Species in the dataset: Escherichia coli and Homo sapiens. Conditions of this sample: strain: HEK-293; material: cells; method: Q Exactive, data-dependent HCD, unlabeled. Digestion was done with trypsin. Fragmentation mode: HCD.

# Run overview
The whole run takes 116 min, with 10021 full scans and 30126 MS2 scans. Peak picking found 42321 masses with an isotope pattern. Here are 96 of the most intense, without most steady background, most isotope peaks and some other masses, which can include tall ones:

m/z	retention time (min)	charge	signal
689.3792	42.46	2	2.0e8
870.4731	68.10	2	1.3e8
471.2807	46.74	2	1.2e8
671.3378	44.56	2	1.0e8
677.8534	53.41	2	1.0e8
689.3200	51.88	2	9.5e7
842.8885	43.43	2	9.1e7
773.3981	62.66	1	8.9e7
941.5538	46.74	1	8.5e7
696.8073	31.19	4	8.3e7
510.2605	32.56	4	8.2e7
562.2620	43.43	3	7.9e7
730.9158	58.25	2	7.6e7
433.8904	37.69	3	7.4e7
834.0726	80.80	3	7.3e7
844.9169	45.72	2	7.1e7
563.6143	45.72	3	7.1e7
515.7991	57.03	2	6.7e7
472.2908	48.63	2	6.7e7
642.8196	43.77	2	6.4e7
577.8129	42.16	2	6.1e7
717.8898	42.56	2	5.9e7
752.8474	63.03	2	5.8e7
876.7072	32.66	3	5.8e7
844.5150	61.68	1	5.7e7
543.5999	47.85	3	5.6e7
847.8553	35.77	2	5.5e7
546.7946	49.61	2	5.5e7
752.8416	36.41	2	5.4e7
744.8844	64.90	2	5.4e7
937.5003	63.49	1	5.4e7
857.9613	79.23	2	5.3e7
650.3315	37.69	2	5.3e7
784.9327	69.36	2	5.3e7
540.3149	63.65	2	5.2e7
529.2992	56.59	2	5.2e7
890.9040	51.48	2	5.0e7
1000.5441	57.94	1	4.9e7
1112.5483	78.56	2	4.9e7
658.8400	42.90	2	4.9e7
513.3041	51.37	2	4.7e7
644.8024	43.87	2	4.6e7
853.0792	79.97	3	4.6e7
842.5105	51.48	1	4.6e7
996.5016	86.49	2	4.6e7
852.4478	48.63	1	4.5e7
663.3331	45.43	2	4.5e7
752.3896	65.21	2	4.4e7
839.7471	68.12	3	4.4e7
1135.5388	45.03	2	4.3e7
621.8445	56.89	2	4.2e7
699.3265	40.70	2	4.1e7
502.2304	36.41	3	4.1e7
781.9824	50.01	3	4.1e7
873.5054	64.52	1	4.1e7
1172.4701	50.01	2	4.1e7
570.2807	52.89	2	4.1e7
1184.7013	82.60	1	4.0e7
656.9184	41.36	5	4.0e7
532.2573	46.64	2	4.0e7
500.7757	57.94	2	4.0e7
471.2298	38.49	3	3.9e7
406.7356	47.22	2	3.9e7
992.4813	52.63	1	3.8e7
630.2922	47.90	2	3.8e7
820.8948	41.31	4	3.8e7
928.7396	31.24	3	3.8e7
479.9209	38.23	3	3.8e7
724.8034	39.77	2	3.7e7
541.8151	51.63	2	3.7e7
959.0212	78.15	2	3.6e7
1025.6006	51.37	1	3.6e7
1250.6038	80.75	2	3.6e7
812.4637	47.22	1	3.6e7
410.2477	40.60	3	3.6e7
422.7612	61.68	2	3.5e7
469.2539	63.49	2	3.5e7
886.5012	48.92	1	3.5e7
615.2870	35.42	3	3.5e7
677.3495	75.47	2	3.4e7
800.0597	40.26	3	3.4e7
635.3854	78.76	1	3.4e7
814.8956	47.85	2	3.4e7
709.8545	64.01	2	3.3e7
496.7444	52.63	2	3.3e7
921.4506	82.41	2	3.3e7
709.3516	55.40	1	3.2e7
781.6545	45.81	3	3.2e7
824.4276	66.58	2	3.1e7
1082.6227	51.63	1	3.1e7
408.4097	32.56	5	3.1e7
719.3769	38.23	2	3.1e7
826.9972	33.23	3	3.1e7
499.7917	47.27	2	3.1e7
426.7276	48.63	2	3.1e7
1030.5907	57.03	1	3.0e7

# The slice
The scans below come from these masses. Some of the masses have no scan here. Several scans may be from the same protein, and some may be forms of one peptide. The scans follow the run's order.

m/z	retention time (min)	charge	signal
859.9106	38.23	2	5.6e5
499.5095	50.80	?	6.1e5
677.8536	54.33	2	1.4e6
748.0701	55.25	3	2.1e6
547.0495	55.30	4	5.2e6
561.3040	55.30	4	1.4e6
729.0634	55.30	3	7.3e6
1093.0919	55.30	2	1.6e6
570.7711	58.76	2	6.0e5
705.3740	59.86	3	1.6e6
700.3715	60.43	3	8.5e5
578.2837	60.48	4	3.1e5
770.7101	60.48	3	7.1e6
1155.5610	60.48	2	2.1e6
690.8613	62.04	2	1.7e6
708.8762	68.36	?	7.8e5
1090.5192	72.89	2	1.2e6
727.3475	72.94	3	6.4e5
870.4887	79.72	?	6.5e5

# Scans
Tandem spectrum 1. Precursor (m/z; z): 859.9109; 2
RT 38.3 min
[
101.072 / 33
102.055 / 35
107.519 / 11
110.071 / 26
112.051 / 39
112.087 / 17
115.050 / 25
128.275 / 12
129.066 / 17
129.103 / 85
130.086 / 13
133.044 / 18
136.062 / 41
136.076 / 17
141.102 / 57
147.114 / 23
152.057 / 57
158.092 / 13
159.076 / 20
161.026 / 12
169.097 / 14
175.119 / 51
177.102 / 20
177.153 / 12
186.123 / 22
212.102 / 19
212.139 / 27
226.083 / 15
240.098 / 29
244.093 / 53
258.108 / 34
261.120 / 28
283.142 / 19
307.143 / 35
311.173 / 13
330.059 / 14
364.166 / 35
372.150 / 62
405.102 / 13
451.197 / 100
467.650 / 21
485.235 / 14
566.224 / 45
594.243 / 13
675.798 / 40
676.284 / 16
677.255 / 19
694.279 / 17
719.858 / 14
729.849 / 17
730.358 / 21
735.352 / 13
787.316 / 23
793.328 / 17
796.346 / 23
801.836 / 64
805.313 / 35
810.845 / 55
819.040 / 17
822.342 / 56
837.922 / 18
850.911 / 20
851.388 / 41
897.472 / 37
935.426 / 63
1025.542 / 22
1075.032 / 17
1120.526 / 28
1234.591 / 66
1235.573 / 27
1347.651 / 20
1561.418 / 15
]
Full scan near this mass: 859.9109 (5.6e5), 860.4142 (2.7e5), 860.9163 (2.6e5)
Fragment matches: {"147.114": "y1", "307.143": "y2", "364.166": "y3", "451.197": "y4", "566.224": "y5", "694.279": "y6", "822.342": "y7", "935.426": "y8", "1120.526": "y9", "1234.591": "y10", "1347.651": "y11", "115.050": "b2", "244.093": "b3", "372.150": "b4", "485.235": "b5", "897.472": "b8", "1025.542": "b9", "129.103": "y1-H2O", "130.086": "y1-NH3", "677.255": "y6-NH3", "805.313": "y7-NH3", "729.849": "y12-NH3²⁺", "226.083": "b3-H2O", "850.911": "prec-H2O²⁺", "851.388": "prec-NH3²⁺", "240.098": "internal EQ-H2O", "258.108": "internal EQ", "101.072": "immonium Q", "102.055": "immonium E", "133.044": "immonium C(cam)"}
Likeliest peptide: GGEQINK[Carbamidomethyl]IQQDSGC[Carbamidomethyl]K (confidence 90%)
From: Far upstream element-binding protein 2 (KHSRP, Q92945, Homo sapiens)

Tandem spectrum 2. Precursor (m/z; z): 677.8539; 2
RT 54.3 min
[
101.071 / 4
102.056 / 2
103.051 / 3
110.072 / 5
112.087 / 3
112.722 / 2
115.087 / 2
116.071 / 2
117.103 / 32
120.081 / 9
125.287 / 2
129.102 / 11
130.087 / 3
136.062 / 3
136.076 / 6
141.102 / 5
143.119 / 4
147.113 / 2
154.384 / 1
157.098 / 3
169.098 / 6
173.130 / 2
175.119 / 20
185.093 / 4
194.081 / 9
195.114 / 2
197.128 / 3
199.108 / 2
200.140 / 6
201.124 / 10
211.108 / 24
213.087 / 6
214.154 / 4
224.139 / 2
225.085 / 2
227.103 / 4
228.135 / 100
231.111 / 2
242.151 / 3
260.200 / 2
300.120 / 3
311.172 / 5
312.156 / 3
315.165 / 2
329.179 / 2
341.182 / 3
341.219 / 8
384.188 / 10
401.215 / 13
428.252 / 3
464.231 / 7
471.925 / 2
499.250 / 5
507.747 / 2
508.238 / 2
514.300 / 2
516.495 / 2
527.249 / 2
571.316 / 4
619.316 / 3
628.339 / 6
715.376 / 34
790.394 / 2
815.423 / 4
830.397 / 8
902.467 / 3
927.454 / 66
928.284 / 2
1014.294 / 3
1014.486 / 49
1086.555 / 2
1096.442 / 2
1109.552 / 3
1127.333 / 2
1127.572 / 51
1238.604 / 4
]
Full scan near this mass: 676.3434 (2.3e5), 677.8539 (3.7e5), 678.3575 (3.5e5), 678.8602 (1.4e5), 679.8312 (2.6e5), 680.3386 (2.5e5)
Fragment matches: {"175.119": "y1", "401.215": "y3", "514.300": "y4", "571.316": "y5", "628.339": "y6", "715.376": "y7", "830.397": "y8", "927.454": "y9", "464.231": "y9²⁺", "1014.486": "y10", "507.747": "y10²⁺", "1127.572": "y11", "228.135": "b2", "341.219": "b3", "428.252": "b4", "384.188": "y3-NH3", "1109.552": "y11-H2O", "1238.604": "y12-NH3", "619.316": "y12-H2O²⁺", "211.108": "b2-NH3", "200.140": "a2", "157.098": "internal SP-CO", "173.130": "internal IS-CO", "185.093": "internal SP", "199.108": "internal PE-CO", "201.124": "internal IS", "213.087": "internal PD", "214.154": "internal QI-CO", "227.103": "internal PE", "242.151": "internal QI", "300.120": "internal SPD", "315.165": "internal SGGL", "527.249": "internal PDSGGL", "101.071": "immonium Q", "102.056": "immonium E", "112.087": "immonium R-NH3"}
Likeliest peptide: VQISPDSGGLPER (confidence 99%)
From: Far upstream element-binding protein 2 (KHSRP, Q92945, Homo sapiens)

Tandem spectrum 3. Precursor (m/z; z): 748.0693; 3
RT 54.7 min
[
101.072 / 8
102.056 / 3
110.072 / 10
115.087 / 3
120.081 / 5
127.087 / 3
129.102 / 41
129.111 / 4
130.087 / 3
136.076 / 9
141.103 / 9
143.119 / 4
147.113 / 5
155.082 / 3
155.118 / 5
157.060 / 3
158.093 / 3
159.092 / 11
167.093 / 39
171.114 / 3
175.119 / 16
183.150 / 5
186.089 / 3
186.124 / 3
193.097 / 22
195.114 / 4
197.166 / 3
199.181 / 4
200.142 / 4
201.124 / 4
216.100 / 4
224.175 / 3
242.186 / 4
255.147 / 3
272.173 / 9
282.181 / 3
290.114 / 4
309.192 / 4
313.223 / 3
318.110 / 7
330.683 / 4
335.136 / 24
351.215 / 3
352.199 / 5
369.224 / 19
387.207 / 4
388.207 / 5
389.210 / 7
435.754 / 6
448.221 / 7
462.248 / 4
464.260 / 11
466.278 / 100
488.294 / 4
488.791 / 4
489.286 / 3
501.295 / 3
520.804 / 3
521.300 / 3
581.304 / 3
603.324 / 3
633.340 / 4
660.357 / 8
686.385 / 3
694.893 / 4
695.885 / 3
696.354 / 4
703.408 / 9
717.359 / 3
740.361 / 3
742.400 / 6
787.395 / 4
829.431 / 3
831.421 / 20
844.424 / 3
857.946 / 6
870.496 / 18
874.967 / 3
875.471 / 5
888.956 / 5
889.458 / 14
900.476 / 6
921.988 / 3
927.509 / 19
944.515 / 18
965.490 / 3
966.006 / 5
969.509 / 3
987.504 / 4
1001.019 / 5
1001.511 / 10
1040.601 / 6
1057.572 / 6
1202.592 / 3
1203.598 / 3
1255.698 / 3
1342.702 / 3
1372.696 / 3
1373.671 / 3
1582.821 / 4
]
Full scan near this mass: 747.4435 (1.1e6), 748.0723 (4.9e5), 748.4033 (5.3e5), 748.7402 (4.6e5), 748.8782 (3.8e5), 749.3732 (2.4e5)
Fragment matches: {"175.119": "y1", "272.173": "y2", "369.224": "y3", "466.278": "y4", "660.357": "y5", "330.683": "y5²⁺", "870.496": "y7", "435.754": "y7²⁺", "927.509": "y8", "464.260": "y8²⁺", "1040.601": "y9", "520.804": "y9²⁺", "1255.698": "y11", "1342.702": "y12", "829.431": "y15²⁺", "857.946": "y16²⁺", "921.988": "y17²⁺", "965.490": "y18²⁺", "1001.019": "y19²⁺", "242.186": "b2", "313.223": "b3", "787.395": "b8", "900.476": "b9", "987.504": "b10", "1202.592": "b12", "1372.696": "b14", "1582.821": "b16", "888.956": "b17²⁺", "158.093": "y1-NH3", "255.147": "y2-NH3", "351.215": "y3-H2O", "352.199": "y3-NH3", "224.175": "b2-H2O", "969.509": "b10-H2O", "742.400": "prec-NH3³⁺", "127.087": "internal GP-CO", "143.119": "internal LG-CO", "155.082": "internal GP", "171.114": "internal LG", "186.089": "internal QG", "195.114": "internal PP", "201.124": "internal SI", "216.100": "internal SQ", "462.248": "internal GPIH[Carbamidomethyl]", "101.072": "immonium Q", "110.072": "immonium H", "1203.598": "b12 13C"}
Likeliest peptide: KLASQGDSISSQLGPIH[Carbamidomethyl]PPPR (confidence 90%)
From: Far upstream element-binding protein 2 (KHSRP, Q92945, Homo sapiens)

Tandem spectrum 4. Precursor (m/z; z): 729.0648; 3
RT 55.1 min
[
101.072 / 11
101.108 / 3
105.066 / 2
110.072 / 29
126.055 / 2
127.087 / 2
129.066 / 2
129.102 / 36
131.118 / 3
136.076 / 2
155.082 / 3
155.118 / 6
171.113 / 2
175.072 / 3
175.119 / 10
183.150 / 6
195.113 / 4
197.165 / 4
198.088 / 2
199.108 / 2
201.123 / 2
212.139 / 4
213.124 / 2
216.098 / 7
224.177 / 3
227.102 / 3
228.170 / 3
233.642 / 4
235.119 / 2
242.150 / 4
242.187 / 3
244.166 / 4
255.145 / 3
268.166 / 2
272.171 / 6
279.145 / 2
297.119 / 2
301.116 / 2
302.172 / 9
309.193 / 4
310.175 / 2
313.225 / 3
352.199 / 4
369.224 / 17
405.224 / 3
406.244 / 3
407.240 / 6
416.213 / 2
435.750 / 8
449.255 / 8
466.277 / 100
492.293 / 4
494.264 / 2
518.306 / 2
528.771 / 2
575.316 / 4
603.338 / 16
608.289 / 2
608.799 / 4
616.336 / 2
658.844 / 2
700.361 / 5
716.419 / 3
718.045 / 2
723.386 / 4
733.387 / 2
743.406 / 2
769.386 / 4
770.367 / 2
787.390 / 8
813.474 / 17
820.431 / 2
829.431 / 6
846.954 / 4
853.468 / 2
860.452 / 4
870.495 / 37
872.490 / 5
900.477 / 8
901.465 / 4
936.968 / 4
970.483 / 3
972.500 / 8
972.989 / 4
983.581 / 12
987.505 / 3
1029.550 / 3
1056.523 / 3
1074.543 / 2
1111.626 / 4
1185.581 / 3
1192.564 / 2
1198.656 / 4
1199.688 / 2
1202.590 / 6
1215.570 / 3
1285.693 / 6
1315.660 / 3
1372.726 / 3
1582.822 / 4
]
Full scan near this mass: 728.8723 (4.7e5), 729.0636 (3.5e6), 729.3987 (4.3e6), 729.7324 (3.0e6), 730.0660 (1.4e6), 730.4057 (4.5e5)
Relative to scan 3, this peptide measures about 57.01 Da lighter. Recurring here: scan 3's b10, b12, b14, b16, y1, y2, y3 and y4. Moved by the same mass, divided by the ion's charge: that scan's b17²⁺ to 860.452, y5 to 603.338, y5²⁺ to 302.172, y7 to 813.474, y7²⁺ to 407.240.
Fragment matches: {"175.119": "y1", "272.171": "y2", "369.224": "y3", "466.277": "y4", "233.642": "y4²⁺", "603.338": "y5", "302.172": "y5²⁺", "716.419": "y6", "813.474": "y7", "407.240": "y7²⁺", "870.495": "y8", "435.750": "y8²⁺", "983.581": "y9", "492.293": "y9²⁺", "1111.626": "y10", "1198.656": "y11", "1285.693": "y12", "743.406": "y14²⁺", "829.431": "y16²⁺", "936.968": "y18²⁺", "972.500": "y19²⁺", "242.187": "b2", "313.225": "b3", "700.361": "b7", "787.390": "b8", "900.477": "b9", "987.505": "b10", "494.264": "b10²⁺", "1074.543": "b11", "1202.590": "b12", "1315.660": "b13", "1372.726": "b14", "1582.822": "b16", "860.452": "b17²⁺", "255.145": "y2-NH3", "352.199": "y3-NH3", "449.255": "y4-NH3", "853.468": "y8-NH3", "820.431": "y16-H2O²⁺", "224.177": "b2-H2O", "769.386": "b8-H2O", "770.367": "b8-NH3", "970.483": "b10-NH3", "1056.523": "b11-H2O", "528.771": "b11-H2O²⁺", "1185.581": "b12-NH3", "101.108": "a1", "723.386": "prec-NH3³⁺", "127.087": "internal GP-CO", "155.082": "internal GP", "171.113": "internal LG", "175.072": "internal SS", "195.113": "internal PP", "198.088": "internal SQ-H2O", "201.123": "internal SI", "216.098": "internal SQ", "235.119": "internal HP", "242.150": "internal QL", "268.166": "internal LGP", "301.116": "internal QGD", "405.224": "internal GPIH", "416.213": "internal ISSQ", "101.072": "immonium Q", "110.072": "immonium H"}
Likeliest peptide: KLASQGDSISSQLGPIHPPPR (confidence 99%)
From: Far upstream element-binding protein 2 (KHSRP, Q92945, Homo sapiens)

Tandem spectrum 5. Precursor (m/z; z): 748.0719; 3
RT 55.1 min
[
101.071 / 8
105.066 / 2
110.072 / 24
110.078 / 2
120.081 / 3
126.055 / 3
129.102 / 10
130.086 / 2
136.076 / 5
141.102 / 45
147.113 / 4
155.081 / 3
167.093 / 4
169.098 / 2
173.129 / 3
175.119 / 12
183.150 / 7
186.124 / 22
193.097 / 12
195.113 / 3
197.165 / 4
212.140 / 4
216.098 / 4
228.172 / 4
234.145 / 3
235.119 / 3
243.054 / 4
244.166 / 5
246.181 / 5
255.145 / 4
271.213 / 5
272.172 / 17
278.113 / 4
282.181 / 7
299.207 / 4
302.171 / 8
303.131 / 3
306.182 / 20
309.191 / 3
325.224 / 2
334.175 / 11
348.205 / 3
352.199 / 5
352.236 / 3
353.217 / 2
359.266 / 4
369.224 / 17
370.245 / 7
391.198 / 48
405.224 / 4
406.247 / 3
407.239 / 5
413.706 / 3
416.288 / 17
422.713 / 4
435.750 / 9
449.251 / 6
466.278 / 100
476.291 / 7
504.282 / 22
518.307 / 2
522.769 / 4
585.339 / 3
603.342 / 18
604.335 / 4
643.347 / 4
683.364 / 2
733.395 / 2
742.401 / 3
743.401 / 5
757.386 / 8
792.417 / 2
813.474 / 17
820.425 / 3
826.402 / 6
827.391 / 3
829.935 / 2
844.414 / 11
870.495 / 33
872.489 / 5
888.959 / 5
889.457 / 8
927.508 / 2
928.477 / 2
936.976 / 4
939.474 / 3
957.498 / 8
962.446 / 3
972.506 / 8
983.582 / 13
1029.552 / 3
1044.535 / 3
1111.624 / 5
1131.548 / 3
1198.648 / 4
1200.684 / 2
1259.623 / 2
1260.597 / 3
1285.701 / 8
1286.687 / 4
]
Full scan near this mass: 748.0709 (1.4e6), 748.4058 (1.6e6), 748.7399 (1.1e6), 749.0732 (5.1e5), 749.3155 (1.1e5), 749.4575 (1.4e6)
Same precursor as scan 3 and at about the same time. A modification may sit on another residue here, which would move the fragments between the two sites. Shared peaks include that scan's b17²⁺, y1, y2, y3 and y4.
Fragment matches: {"175.119": "y1", "272.172": "y2", "369.224": "y3", "466.278": "y4", "603.342": "y5", "302.171": "y5²⁺", "813.474": "y7", "407.239": "y7²⁺", "870.495": "y8", "435.750": "y8²⁺", "983.582": "y9", "1111.624": "y10", "1285.701": "y12", "643.347": "y12²⁺", "743.401": "y14²⁺", "936.976": "y18²⁺", "972.506": "y19²⁺", "186.124": "b1", "299.207": "b2", "370.245": "b3", "585.339": "b5", "757.386": "b7", "844.414": "b8", "422.713": "b8²⁺", "957.498": "b9", "1044.535": "b10", "522.769": "b10²⁺", "1131.548": "b11", "1259.623": "b12", "820.425": "b16²⁺", "888.959": "b17²⁺", "255.145": "y2-NH3", "352.199": "y3-NH3", "449.251": "y4-NH3", "792.417": "y15-NH3²⁺", "282.181": "b2-NH3", "141.102": "b2-H2O²⁺", "352.236": "b3-H2O", "353.217": "b3-NH3", "826.402": "b8-H2O", "827.391": "b8-NH3", "413.706": "b8-H2O²⁺", "939.474": "b9-H2O", "928.477": "b18-H2O²⁺", "271.213": "a2", "742.401": "prec-NH3³⁺", "155.081": "internal GP", "195.113": "internal PP", "216.098": "internal SQ", "235.119": "internal HP", "303.131": "internal SSQ", "348.205": "internal PIH", "405.224": "internal GPIH", "101.071": "immonium Q", "110.072": "immonium H", "889.457": "b17²⁺ 13C"}
Likeliest peptide: [Carbamidomethyl]-KLASQGDSISSQLGPIHPPPR (confidence 70%) or K[Carbamidomethyl]LASQGDSISSQLGPIHPPPR (confidence 20%)
The fragments leave the site open.
From: Far upstream element-binding protein 2 (KHSRP, Q92945, Homo sapiens)

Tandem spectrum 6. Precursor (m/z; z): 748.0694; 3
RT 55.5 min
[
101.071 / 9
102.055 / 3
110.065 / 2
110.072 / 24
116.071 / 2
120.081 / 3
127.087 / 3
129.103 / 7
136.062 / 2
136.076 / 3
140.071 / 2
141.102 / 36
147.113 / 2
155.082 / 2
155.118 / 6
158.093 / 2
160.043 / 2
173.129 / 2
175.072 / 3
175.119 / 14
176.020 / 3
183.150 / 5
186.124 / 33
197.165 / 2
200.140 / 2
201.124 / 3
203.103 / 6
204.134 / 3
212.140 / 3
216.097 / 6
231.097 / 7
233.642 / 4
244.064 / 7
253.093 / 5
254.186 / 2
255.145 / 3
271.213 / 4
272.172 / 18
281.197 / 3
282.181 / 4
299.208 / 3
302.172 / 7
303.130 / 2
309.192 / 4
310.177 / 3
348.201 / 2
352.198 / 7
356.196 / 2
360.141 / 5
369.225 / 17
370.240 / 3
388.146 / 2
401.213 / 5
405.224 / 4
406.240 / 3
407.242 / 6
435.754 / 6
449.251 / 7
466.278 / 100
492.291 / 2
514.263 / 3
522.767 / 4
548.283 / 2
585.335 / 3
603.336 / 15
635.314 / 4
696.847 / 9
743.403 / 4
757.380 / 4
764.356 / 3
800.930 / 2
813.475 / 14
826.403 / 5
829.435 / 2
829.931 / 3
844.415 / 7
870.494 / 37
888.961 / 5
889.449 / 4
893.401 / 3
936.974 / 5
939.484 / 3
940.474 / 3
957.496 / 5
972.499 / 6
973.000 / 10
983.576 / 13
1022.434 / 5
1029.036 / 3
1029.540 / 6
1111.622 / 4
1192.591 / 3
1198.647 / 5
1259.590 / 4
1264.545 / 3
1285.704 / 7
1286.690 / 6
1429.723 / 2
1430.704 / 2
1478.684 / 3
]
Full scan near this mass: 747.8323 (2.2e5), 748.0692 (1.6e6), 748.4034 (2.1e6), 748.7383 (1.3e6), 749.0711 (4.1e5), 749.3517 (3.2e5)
Same precursor as scan 3. A modification may sit on another residue here, which would move the fragments between the two sites. Recurring here: that scan's b17²⁺, y1, y2, y3 and y4.
Fragment matches: {"175.119": "y1", "272.172": "y2", "369.225": "y3", "466.278": "y4", "233.642": "y4²⁺", "603.336": "y5", "302.172": "y5²⁺", "813.475": "y7", "407.242": "y7²⁺", "870.494": "y8", "435.754": "y8²⁺", "983.576": "y9", "492.291": "y9²⁺", "1111.622": "y10", "1285.704": "y12", "743.403": "y14²⁺", "800.930": "y15²⁺", "829.435": "y16²⁺", "936.974": "y18²⁺", "972.499": "y19²⁺", "1029.036": "y20²⁺", "186.124": "b1", "299.208": "b2", "370.240": "b3", "585.335": "b5", "757.380": "b7", "844.415": "b8", "957.496": "b9", "522.767": "b10²⁺", "1429.723": "b14", "888.961": "b17²⁺", "158.093": "y1-NH3", "255.145": "y2-NH3", "352.198": "y3-NH3", "449.251": "y4-NH3", "281.197": "b2-H2O", "282.181": "b2-NH3", "141.102": "b2-H2O²⁺", "826.403": "b8-H2O", "939.484": "b9-H2O", "940.474": "b9-NH3", "514.263": "b10-NH3²⁺", "271.213": "a2", "127.087": "internal GP-CO", "155.082": "internal GP", "173.129": "internal SI-CO", "175.072": "internal SS", "201.124": "internal SI", "216.097": "internal SQ", "303.130": "internal SSQ", "348.201": "internal PIH", "388.146": "internal SQGD", "405.224": "internal GPIH", "101.071": "immonium Q", "110.072": "immonium H", "829.931": "y16²⁺ 13C", "973.000": "y19²⁺ 13C", "1029.540": "y20²⁺ 13C"}
Likeliest peptide: [Carbamidomethyl]-KLASQGDSISSQLGPIHPPPR (confidence 65%) or K[Carbamidomethyl]LASQGDSISSQLGPIHPPPR (confidence 25%)
The fragments leave the site open.
From: Far upstream element-binding protein 2 (KHSRP, Q92945, Homo sapiens)

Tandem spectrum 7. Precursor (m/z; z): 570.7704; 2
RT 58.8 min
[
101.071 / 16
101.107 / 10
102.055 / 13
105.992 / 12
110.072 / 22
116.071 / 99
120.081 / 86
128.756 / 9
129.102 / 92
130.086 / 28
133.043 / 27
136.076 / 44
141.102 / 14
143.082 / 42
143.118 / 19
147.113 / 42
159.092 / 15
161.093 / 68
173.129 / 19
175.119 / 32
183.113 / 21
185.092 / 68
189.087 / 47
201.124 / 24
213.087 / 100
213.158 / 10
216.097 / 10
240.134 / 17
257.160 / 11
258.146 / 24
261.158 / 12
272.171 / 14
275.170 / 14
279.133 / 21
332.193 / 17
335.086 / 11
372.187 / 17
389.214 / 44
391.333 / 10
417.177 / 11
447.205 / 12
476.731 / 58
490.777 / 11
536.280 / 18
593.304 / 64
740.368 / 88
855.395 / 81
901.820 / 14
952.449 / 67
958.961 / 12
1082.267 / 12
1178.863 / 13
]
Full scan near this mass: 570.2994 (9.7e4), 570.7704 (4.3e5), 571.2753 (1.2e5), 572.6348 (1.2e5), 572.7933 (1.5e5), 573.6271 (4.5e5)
Fragment matches: {"147.113": "y1", "275.170": "y2", "332.193": "y3", "389.214": "y4", "536.280": "y5", "593.304": "y6", "740.368": "y7", "855.395": "y8", "952.449": "y9", "476.731": "y9²⁺", "189.087": "b2", "129.102": "y1-H2O", "130.086": "y1-NH3", "257.160": "y2-H2O", "372.187": "y4-NH3", "161.093": "a2", "258.146": "a3", "185.092": "internal PD-CO", "213.087": "internal PD", "417.177": "internal PDFG", "101.071": "immonium Q", "101.107": "immonium K", "120.081": "immonium F"}
Likeliest peptide: STPDFGFGGQK (confidence 99%)
From: Far upstream element-binding protein 2 (KHSRP, Q92945, Homo sapiens)

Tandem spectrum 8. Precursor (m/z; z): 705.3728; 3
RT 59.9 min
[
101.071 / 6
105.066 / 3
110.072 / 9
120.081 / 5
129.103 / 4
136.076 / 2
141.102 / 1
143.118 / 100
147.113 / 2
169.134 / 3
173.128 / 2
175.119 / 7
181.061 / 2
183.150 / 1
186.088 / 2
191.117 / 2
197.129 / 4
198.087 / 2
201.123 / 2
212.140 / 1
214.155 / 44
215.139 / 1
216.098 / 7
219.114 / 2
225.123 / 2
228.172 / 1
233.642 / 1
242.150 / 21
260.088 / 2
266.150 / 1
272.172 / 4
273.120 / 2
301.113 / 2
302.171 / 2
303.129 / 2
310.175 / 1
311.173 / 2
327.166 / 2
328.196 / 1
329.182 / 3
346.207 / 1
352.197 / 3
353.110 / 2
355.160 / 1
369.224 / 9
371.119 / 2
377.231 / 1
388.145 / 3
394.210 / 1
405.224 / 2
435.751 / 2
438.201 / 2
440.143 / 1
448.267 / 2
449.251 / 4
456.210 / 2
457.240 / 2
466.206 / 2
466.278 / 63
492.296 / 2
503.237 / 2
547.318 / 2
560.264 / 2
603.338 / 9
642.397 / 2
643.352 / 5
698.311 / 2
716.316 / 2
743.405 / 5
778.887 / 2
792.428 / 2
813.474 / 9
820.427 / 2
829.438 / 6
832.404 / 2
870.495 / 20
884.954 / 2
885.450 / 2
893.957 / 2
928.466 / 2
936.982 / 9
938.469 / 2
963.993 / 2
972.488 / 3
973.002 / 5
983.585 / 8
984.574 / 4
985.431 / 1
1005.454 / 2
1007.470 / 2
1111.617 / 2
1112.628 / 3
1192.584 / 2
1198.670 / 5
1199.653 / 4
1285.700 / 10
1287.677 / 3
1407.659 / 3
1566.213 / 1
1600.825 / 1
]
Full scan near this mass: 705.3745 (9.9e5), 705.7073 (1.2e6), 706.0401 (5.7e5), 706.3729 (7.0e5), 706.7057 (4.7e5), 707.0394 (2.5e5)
Compared with scan 4, this peptide measures about 71.08 Da lighter. Shared peaks include that scan's y8²⁺, y9, y9²⁺, y11, y12, y14²⁺, y16²⁺ and y18²⁺. Shifted by that mass: that scan's b3 to 242.150 (b2 here), b8 to 716.316 (b7 here).
Fragment matches: {"175.119": "y1", "272.172": "y2", "369.224": "y3", "466.278": "y4", "233.642": "y4²⁺", "603.338": "y5", "302.171": "y5²⁺", "813.474": "y7", "870.495": "y8", "435.751": "y8²⁺", "983.585": "y9", "492.296": "y9²⁺", "1198.670": "y11", "1285.700": "y12", "643.352": "y12²⁺", "743.405": "y14²⁺", "829.438": "y16²⁺", "936.982": "y18²⁺", "242.150": "b2", "329.182": "b3", "457.240": "b4", "716.316": "b7", "352.197": "y3-NH3", "448.267": "y4-H2O", "449.251": "y4-NH3", "820.427": "y16-H2O²⁺", "884.954": "y17-NH3²⁺", "928.466": "y18-NH3²⁺", "963.993": "y19-NH3²⁺", "311.173": "b3-H2O", "698.311": "b7-H2O", "143.118": "a1", "214.155": "a2", "173.128": "internal SI-CO", "186.088": "internal QG", "198.087": "internal SQ-H2O", "201.123": "internal SI", "216.098": "internal SQ", "260.088": "internal GDS", "273.120": "internal SQG", "301.113": "internal QGD", "303.129": "internal SSQ", "388.145": "internal SQGD", "405.224": "internal GPIH", "101.071": "immonium Q", "110.072": "immonium H", "885.450": "y17-NH3²⁺ 13C"}
Likeliest peptide: [Carbamidomethyl]-LASQGDSISSQLGPIHPPPR (confidence 70%)
From: Far upstream element-binding protein 2 (KHSRP, Q92945, Homo sapiens), if the peptide is right

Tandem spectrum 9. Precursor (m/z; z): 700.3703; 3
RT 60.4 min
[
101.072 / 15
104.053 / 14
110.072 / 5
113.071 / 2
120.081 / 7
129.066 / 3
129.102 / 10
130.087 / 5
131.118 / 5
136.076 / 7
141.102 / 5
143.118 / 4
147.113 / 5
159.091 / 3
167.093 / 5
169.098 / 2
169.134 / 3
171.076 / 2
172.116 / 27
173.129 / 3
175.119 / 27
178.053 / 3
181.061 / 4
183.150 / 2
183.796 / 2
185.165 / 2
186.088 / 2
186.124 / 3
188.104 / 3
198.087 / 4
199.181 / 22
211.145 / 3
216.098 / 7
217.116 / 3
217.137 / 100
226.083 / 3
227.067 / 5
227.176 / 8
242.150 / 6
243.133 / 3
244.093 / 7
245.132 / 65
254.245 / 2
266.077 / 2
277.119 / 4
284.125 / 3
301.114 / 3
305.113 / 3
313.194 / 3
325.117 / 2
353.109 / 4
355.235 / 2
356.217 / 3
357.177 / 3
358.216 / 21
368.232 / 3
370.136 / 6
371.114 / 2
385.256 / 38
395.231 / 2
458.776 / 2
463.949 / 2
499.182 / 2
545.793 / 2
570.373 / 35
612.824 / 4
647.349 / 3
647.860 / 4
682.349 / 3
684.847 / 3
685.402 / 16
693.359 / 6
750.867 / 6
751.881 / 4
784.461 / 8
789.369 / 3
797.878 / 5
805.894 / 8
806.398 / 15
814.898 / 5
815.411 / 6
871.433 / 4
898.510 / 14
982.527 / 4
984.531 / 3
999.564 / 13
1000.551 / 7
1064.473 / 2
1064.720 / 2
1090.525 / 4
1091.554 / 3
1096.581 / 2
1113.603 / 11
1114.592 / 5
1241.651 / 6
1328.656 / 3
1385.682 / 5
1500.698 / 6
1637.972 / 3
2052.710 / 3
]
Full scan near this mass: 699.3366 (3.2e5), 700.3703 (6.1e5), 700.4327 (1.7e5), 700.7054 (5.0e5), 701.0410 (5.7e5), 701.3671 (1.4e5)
Fragment matches: {"175.119": "y1", "385.256": "y3", "570.373": "y4", "685.402": "y5", "784.461": "y6", "898.510": "y7", "999.564": "y8", "1113.603": "y9", "1241.651": "y10", "693.359": "y12²⁺", "750.867": "y13²⁺", "814.898": "y14²⁺", "984.531": "y17²⁺", "245.132": "b2", "358.216": "b3", "368.232": "y3-NH3", "982.527": "y8-NH3", "1096.581": "y9-NH3", "612.824": "y10-NH3²⁺", "684.847": "y12-NH3²⁺", "805.894": "y14-H2O²⁺", "806.398": "y14-NH3²⁺", "217.137": "a2", "183.150": "internal PL-CO", "188.104": "internal SQ-CO", "198.087": "internal SQ-H2O", "199.181": "internal IL-CO", "211.145": "internal PL", "216.098": "internal SQ", "227.176": "internal IL", "242.150": "internal IQ", "244.093": "internal QD", "301.114": "internal QDG", "355.235": "internal LIQ", "357.177": "internal IQD", "101.072": "immonium Q", "104.053": "immonium M"}
Likeliest peptide: MILIQDGSQNTNVDK[Carbamidomethyl]PLR (confidence 90%)
From: Far upstream element-binding protein 2 (KHSRP, Q92945, Homo sapiens)

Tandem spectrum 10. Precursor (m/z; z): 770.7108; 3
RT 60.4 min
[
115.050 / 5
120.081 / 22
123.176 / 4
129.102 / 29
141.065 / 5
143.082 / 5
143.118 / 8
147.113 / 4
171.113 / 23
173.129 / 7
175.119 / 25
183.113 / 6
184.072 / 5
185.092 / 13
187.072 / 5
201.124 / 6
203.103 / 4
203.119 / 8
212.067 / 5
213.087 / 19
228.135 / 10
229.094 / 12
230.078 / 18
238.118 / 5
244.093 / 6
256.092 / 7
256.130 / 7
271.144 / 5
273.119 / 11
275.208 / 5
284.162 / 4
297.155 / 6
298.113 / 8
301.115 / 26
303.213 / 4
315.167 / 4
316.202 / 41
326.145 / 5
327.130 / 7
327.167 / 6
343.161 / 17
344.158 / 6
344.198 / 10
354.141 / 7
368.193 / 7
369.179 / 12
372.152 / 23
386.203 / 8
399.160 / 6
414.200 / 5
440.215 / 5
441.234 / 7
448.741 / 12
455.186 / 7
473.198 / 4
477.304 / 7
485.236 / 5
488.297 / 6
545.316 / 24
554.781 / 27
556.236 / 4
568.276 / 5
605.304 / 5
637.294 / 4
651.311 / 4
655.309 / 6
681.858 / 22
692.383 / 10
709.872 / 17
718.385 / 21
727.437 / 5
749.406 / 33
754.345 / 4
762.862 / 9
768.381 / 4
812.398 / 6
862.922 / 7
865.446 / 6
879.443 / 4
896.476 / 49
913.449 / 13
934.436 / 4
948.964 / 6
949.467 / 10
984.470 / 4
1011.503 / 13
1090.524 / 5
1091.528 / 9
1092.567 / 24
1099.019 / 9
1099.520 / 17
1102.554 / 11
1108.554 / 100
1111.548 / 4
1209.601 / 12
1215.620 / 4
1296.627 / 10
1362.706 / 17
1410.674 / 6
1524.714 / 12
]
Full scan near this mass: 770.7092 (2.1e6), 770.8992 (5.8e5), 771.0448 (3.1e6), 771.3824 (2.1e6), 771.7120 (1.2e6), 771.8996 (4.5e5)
Fragment matches: {"175.119": "y1", "303.213": "y2", "488.297": "y4", "545.316": "y5", "692.383": "y6", "749.406": "y7", "896.476": "y8", "448.741": "y8²⁺", "1011.503": "y9", "1108.554": "y10", "554.781": "y10²⁺", "1209.601": "y11", "605.304": "y11²⁺", "1296.627": "y12", "1410.674": "y13", "1524.714": "y14", "762.862": "y14²⁺", "812.398": "y15²⁺", "862.922": "y16²⁺", "913.449": "y17²⁺", "948.964": "y18²⁺", "1099.019": "y22²⁺", "171.113": "b2", "228.135": "b3", "343.161": "b4", "414.200": "b5", "485.236": "b6", "879.443": "y8-NH3", "1091.528": "y10-NH3", "754.345": "y14-NH3²⁺", "568.276": "b7-H2O", "143.118": "a2", "315.167": "a4", "386.203": "a5", "115.050": "internal GG", "143.082": "internal AA", "173.129": "internal TV-CO", "183.113": "internal TV-H2O", "185.092": "internal PD-CO", "187.072": "internal DA", "201.124": "internal TV", "203.103": "internal TT", "213.087": "internal PD", "229.094": "internal NN", "230.078": "internal GGD", "244.093": "internal GDA", "301.115": "internal GGDA", "120.081": "immonium F", "949.467": "y18²⁺ 13C", "1099.520": "y22²⁺ 13C"}
Likeliest peptide: IGGDAATTVNNSTPDFGFGGQKR (confidence 99%)
From: Far upstream element-binding protein 2 (KHSRP, Q92945, Homo sapiens)

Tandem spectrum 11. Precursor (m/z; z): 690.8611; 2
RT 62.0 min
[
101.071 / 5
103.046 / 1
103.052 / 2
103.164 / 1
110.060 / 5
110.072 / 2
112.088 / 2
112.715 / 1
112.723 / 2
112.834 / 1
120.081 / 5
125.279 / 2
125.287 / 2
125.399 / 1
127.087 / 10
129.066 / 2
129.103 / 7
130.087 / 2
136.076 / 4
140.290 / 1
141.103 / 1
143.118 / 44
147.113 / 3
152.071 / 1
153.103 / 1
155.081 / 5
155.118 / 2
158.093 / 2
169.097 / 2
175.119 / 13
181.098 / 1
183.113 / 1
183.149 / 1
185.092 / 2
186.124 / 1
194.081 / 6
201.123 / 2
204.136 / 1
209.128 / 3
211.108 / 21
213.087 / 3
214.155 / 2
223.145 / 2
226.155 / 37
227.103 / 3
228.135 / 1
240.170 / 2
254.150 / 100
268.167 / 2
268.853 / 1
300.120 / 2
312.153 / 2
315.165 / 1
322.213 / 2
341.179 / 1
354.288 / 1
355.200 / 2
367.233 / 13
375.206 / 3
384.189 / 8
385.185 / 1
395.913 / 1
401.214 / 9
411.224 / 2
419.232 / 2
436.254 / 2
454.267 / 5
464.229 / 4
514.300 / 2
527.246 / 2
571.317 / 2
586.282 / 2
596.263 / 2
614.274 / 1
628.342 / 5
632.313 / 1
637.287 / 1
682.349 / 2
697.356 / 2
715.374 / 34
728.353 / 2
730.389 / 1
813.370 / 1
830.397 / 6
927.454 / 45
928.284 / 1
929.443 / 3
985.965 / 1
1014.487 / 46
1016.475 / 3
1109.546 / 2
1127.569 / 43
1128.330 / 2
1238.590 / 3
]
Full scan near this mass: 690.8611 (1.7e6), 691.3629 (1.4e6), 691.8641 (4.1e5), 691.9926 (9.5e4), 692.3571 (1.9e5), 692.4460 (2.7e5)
Against scan 2, the neutral mass is about 26.01 Da heavier. Shared peaks include that scan's y5, y6, y7, y8, y9, y9²⁺, y10 and y11. Shifted by that mass: that scan's b2 to 254.150, b3 to 367.233, b4 to 454.267.
Fragment matches: {"175.119": "y1", "401.214": "y3", "514.300": "y4", "571.317": "y5", "628.342": "y6", "715.374": "y7", "830.397": "y8", "927.454": "y9", "464.229": "y9²⁺", "1014.487": "y10", "1127.569": "y11", "254.150": "b2", "367.233": "b3", "454.267": "b4", "158.093": "y1-NH3", "384.189": "y3-NH3", "813.370": "y8-NH3", "436.254": "b4-H2O", "226.155": "a2", "682.349": "prec-NH3²⁺", "183.113": "internal IS-H2O", "185.092": "internal SP", "201.123": "internal IS", "213.087": "internal PD", "227.103": "internal PE", "228.135": "internal GGL", "268.167": "internal GLP", "300.120": "internal SPD", "315.165": "internal SGGL", "527.246": "internal PDSGGL", "101.071": "immonium Q", "112.088": "immonium R-NH3"}
Likeliest peptide: [Delta:H(2)C(2)]-VQISPDSGGLPER (confidence 85%)
From: Far upstream element-binding protein 2 (KHSRP, Q92945, Homo sapiens)

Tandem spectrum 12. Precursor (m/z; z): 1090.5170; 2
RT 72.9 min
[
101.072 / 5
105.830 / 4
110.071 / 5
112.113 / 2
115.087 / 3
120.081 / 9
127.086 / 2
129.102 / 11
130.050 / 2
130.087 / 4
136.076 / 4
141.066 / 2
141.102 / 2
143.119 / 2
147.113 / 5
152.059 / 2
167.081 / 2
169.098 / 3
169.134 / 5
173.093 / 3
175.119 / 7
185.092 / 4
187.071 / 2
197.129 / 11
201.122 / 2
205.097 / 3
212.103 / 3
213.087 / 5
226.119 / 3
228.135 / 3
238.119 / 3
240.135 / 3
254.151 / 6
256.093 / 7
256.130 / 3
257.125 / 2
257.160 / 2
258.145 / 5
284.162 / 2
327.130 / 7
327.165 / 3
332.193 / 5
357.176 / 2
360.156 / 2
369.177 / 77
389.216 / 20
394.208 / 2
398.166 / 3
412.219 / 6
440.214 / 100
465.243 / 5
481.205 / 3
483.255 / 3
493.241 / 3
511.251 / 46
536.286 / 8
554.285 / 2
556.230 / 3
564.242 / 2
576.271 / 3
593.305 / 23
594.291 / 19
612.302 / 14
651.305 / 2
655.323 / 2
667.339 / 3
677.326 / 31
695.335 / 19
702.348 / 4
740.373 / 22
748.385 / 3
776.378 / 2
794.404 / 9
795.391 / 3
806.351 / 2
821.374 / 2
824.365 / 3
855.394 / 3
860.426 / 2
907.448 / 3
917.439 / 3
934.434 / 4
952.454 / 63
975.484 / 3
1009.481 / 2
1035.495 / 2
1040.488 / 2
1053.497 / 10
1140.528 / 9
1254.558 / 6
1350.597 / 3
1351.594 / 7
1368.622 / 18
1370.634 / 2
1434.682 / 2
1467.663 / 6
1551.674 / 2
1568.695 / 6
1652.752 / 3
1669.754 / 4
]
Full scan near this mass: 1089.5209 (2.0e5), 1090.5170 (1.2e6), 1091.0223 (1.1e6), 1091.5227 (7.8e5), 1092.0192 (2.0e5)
Compared with scan 7, the neutral mass is about 1039.49 Da heavier. The peaks in common include scan 7's y1, y3, y4, y5, y6, y7, y8 and y9.
Fragment matches: {"147.113": "y1", "332.193": "y3", "389.216": "y4", "536.286": "y5", "593.305": "y6", "740.373": "y7", "855.394": "y8", "952.454": "y9", "1053.497": "y10", "1140.528": "y11", "1254.558": "y12", "1368.622": "y13", "1467.663": "y14", "1669.754": "y16", "197.129": "b2", "254.151": "b3", "369.177": "b4", "440.214": "b5", "511.251": "b6", "612.302": "b7", "1040.488": "b11", "129.102": "y1-H2O", "130.087": "y1-NH3", "257.160": "y2-H2O", "258.145": "y2-NH3", "576.271": "y6-NH3", "934.434": "y9-H2O", "1035.495": "y10-H2O", "1350.597": "y13-H2O", "1351.594": "y13-NH3", "1652.752": "y16-NH3", "493.241": "b6-H2O", "594.291": "b7-H2O", "695.335": "b8-H2O", "794.404": "b9-H2O", "112.113": "a1", "169.134": "a2", "412.219": "a5", "483.255": "a6", "173.093": "internal AT", "185.092": "internal PD-CO", "187.071": "internal DA", "201.122": "internal TV", "205.097": "internal FG", "213.087": "internal PD", "360.156": "internal PDF", "564.242": "internal PDFGF", "101.072": "immonium Q", "120.081": "immonium F"}
Likeliest peptide: [Delta:H(2)C(2)]-IGGDAATTVNNSTPDFGFGGQK (confidence 90%)
From: Far upstream element-binding protein 2 (KHSRP, Q92945, Homo sapiens)

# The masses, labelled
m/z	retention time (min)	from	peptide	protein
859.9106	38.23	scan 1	GGEQINK[Carbamidomethyl]IQQDSGC[Carbamidomethyl]K	KHSRP
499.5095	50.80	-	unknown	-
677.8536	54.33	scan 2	VQISPDSGGLPER	KHSRP
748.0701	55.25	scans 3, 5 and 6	KLASQGDSISSQLGPIH[Carbamidomethyl]PPPR	KHSRP
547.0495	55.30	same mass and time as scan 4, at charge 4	KLASQGDSISSQLGPIHPPPR	KHSRP
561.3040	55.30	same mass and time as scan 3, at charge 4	KLASQGDSISSQLGPIH[Carbamidomethyl]PPPR	KHSRP
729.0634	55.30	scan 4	KLASQGDSISSQLGPIHPPPR	KHSRP
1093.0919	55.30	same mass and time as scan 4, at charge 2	KLASQGDSISSQLGPIHPPPR	KHSRP
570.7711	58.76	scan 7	STPDFGFGGQK	KHSRP
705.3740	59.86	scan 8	[Carbamidomethyl]-LASQGDSISSQLGPIHPPPR (uncertain)	KHSRP, if the peptide is right
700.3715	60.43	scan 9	MILIQDGSQNTNVDK[Carbamidomethyl]PLR	KHSRP
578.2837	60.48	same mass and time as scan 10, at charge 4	IGGDAATTVNNSTPDFGFGGQKR	KHSRP
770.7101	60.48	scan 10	IGGDAATTVNNSTPDFGFGGQKR	KHSRP
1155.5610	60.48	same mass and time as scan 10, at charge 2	IGGDAATTVNNSTPDFGFGGQKR	KHSRP
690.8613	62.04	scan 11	[Delta:H(2)C(2)]-VQISPDSGGLPER	KHSRP
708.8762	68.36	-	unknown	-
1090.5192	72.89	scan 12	[Delta:H(2)C(2)]-IGGDAATTVNNSTPDFGFGGQK	KHSRP
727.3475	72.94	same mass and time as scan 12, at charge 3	[Delta:H(2)C(2)]-IGGDAATTVNNSTPDFGFGGQK	KHSRP
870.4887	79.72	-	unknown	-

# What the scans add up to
- Scans 1, 2, 3, 4, 5, 6, 7, 9, 10, 11 and 12: 7 peptides of Far upstream element-binding protein 2 (KHSRP, Q92945, Homo sapiens). These scans cover residues 88-110, 122-142, 163-190 and 267-284 of its 711 residues. Scan 8 may belong here too.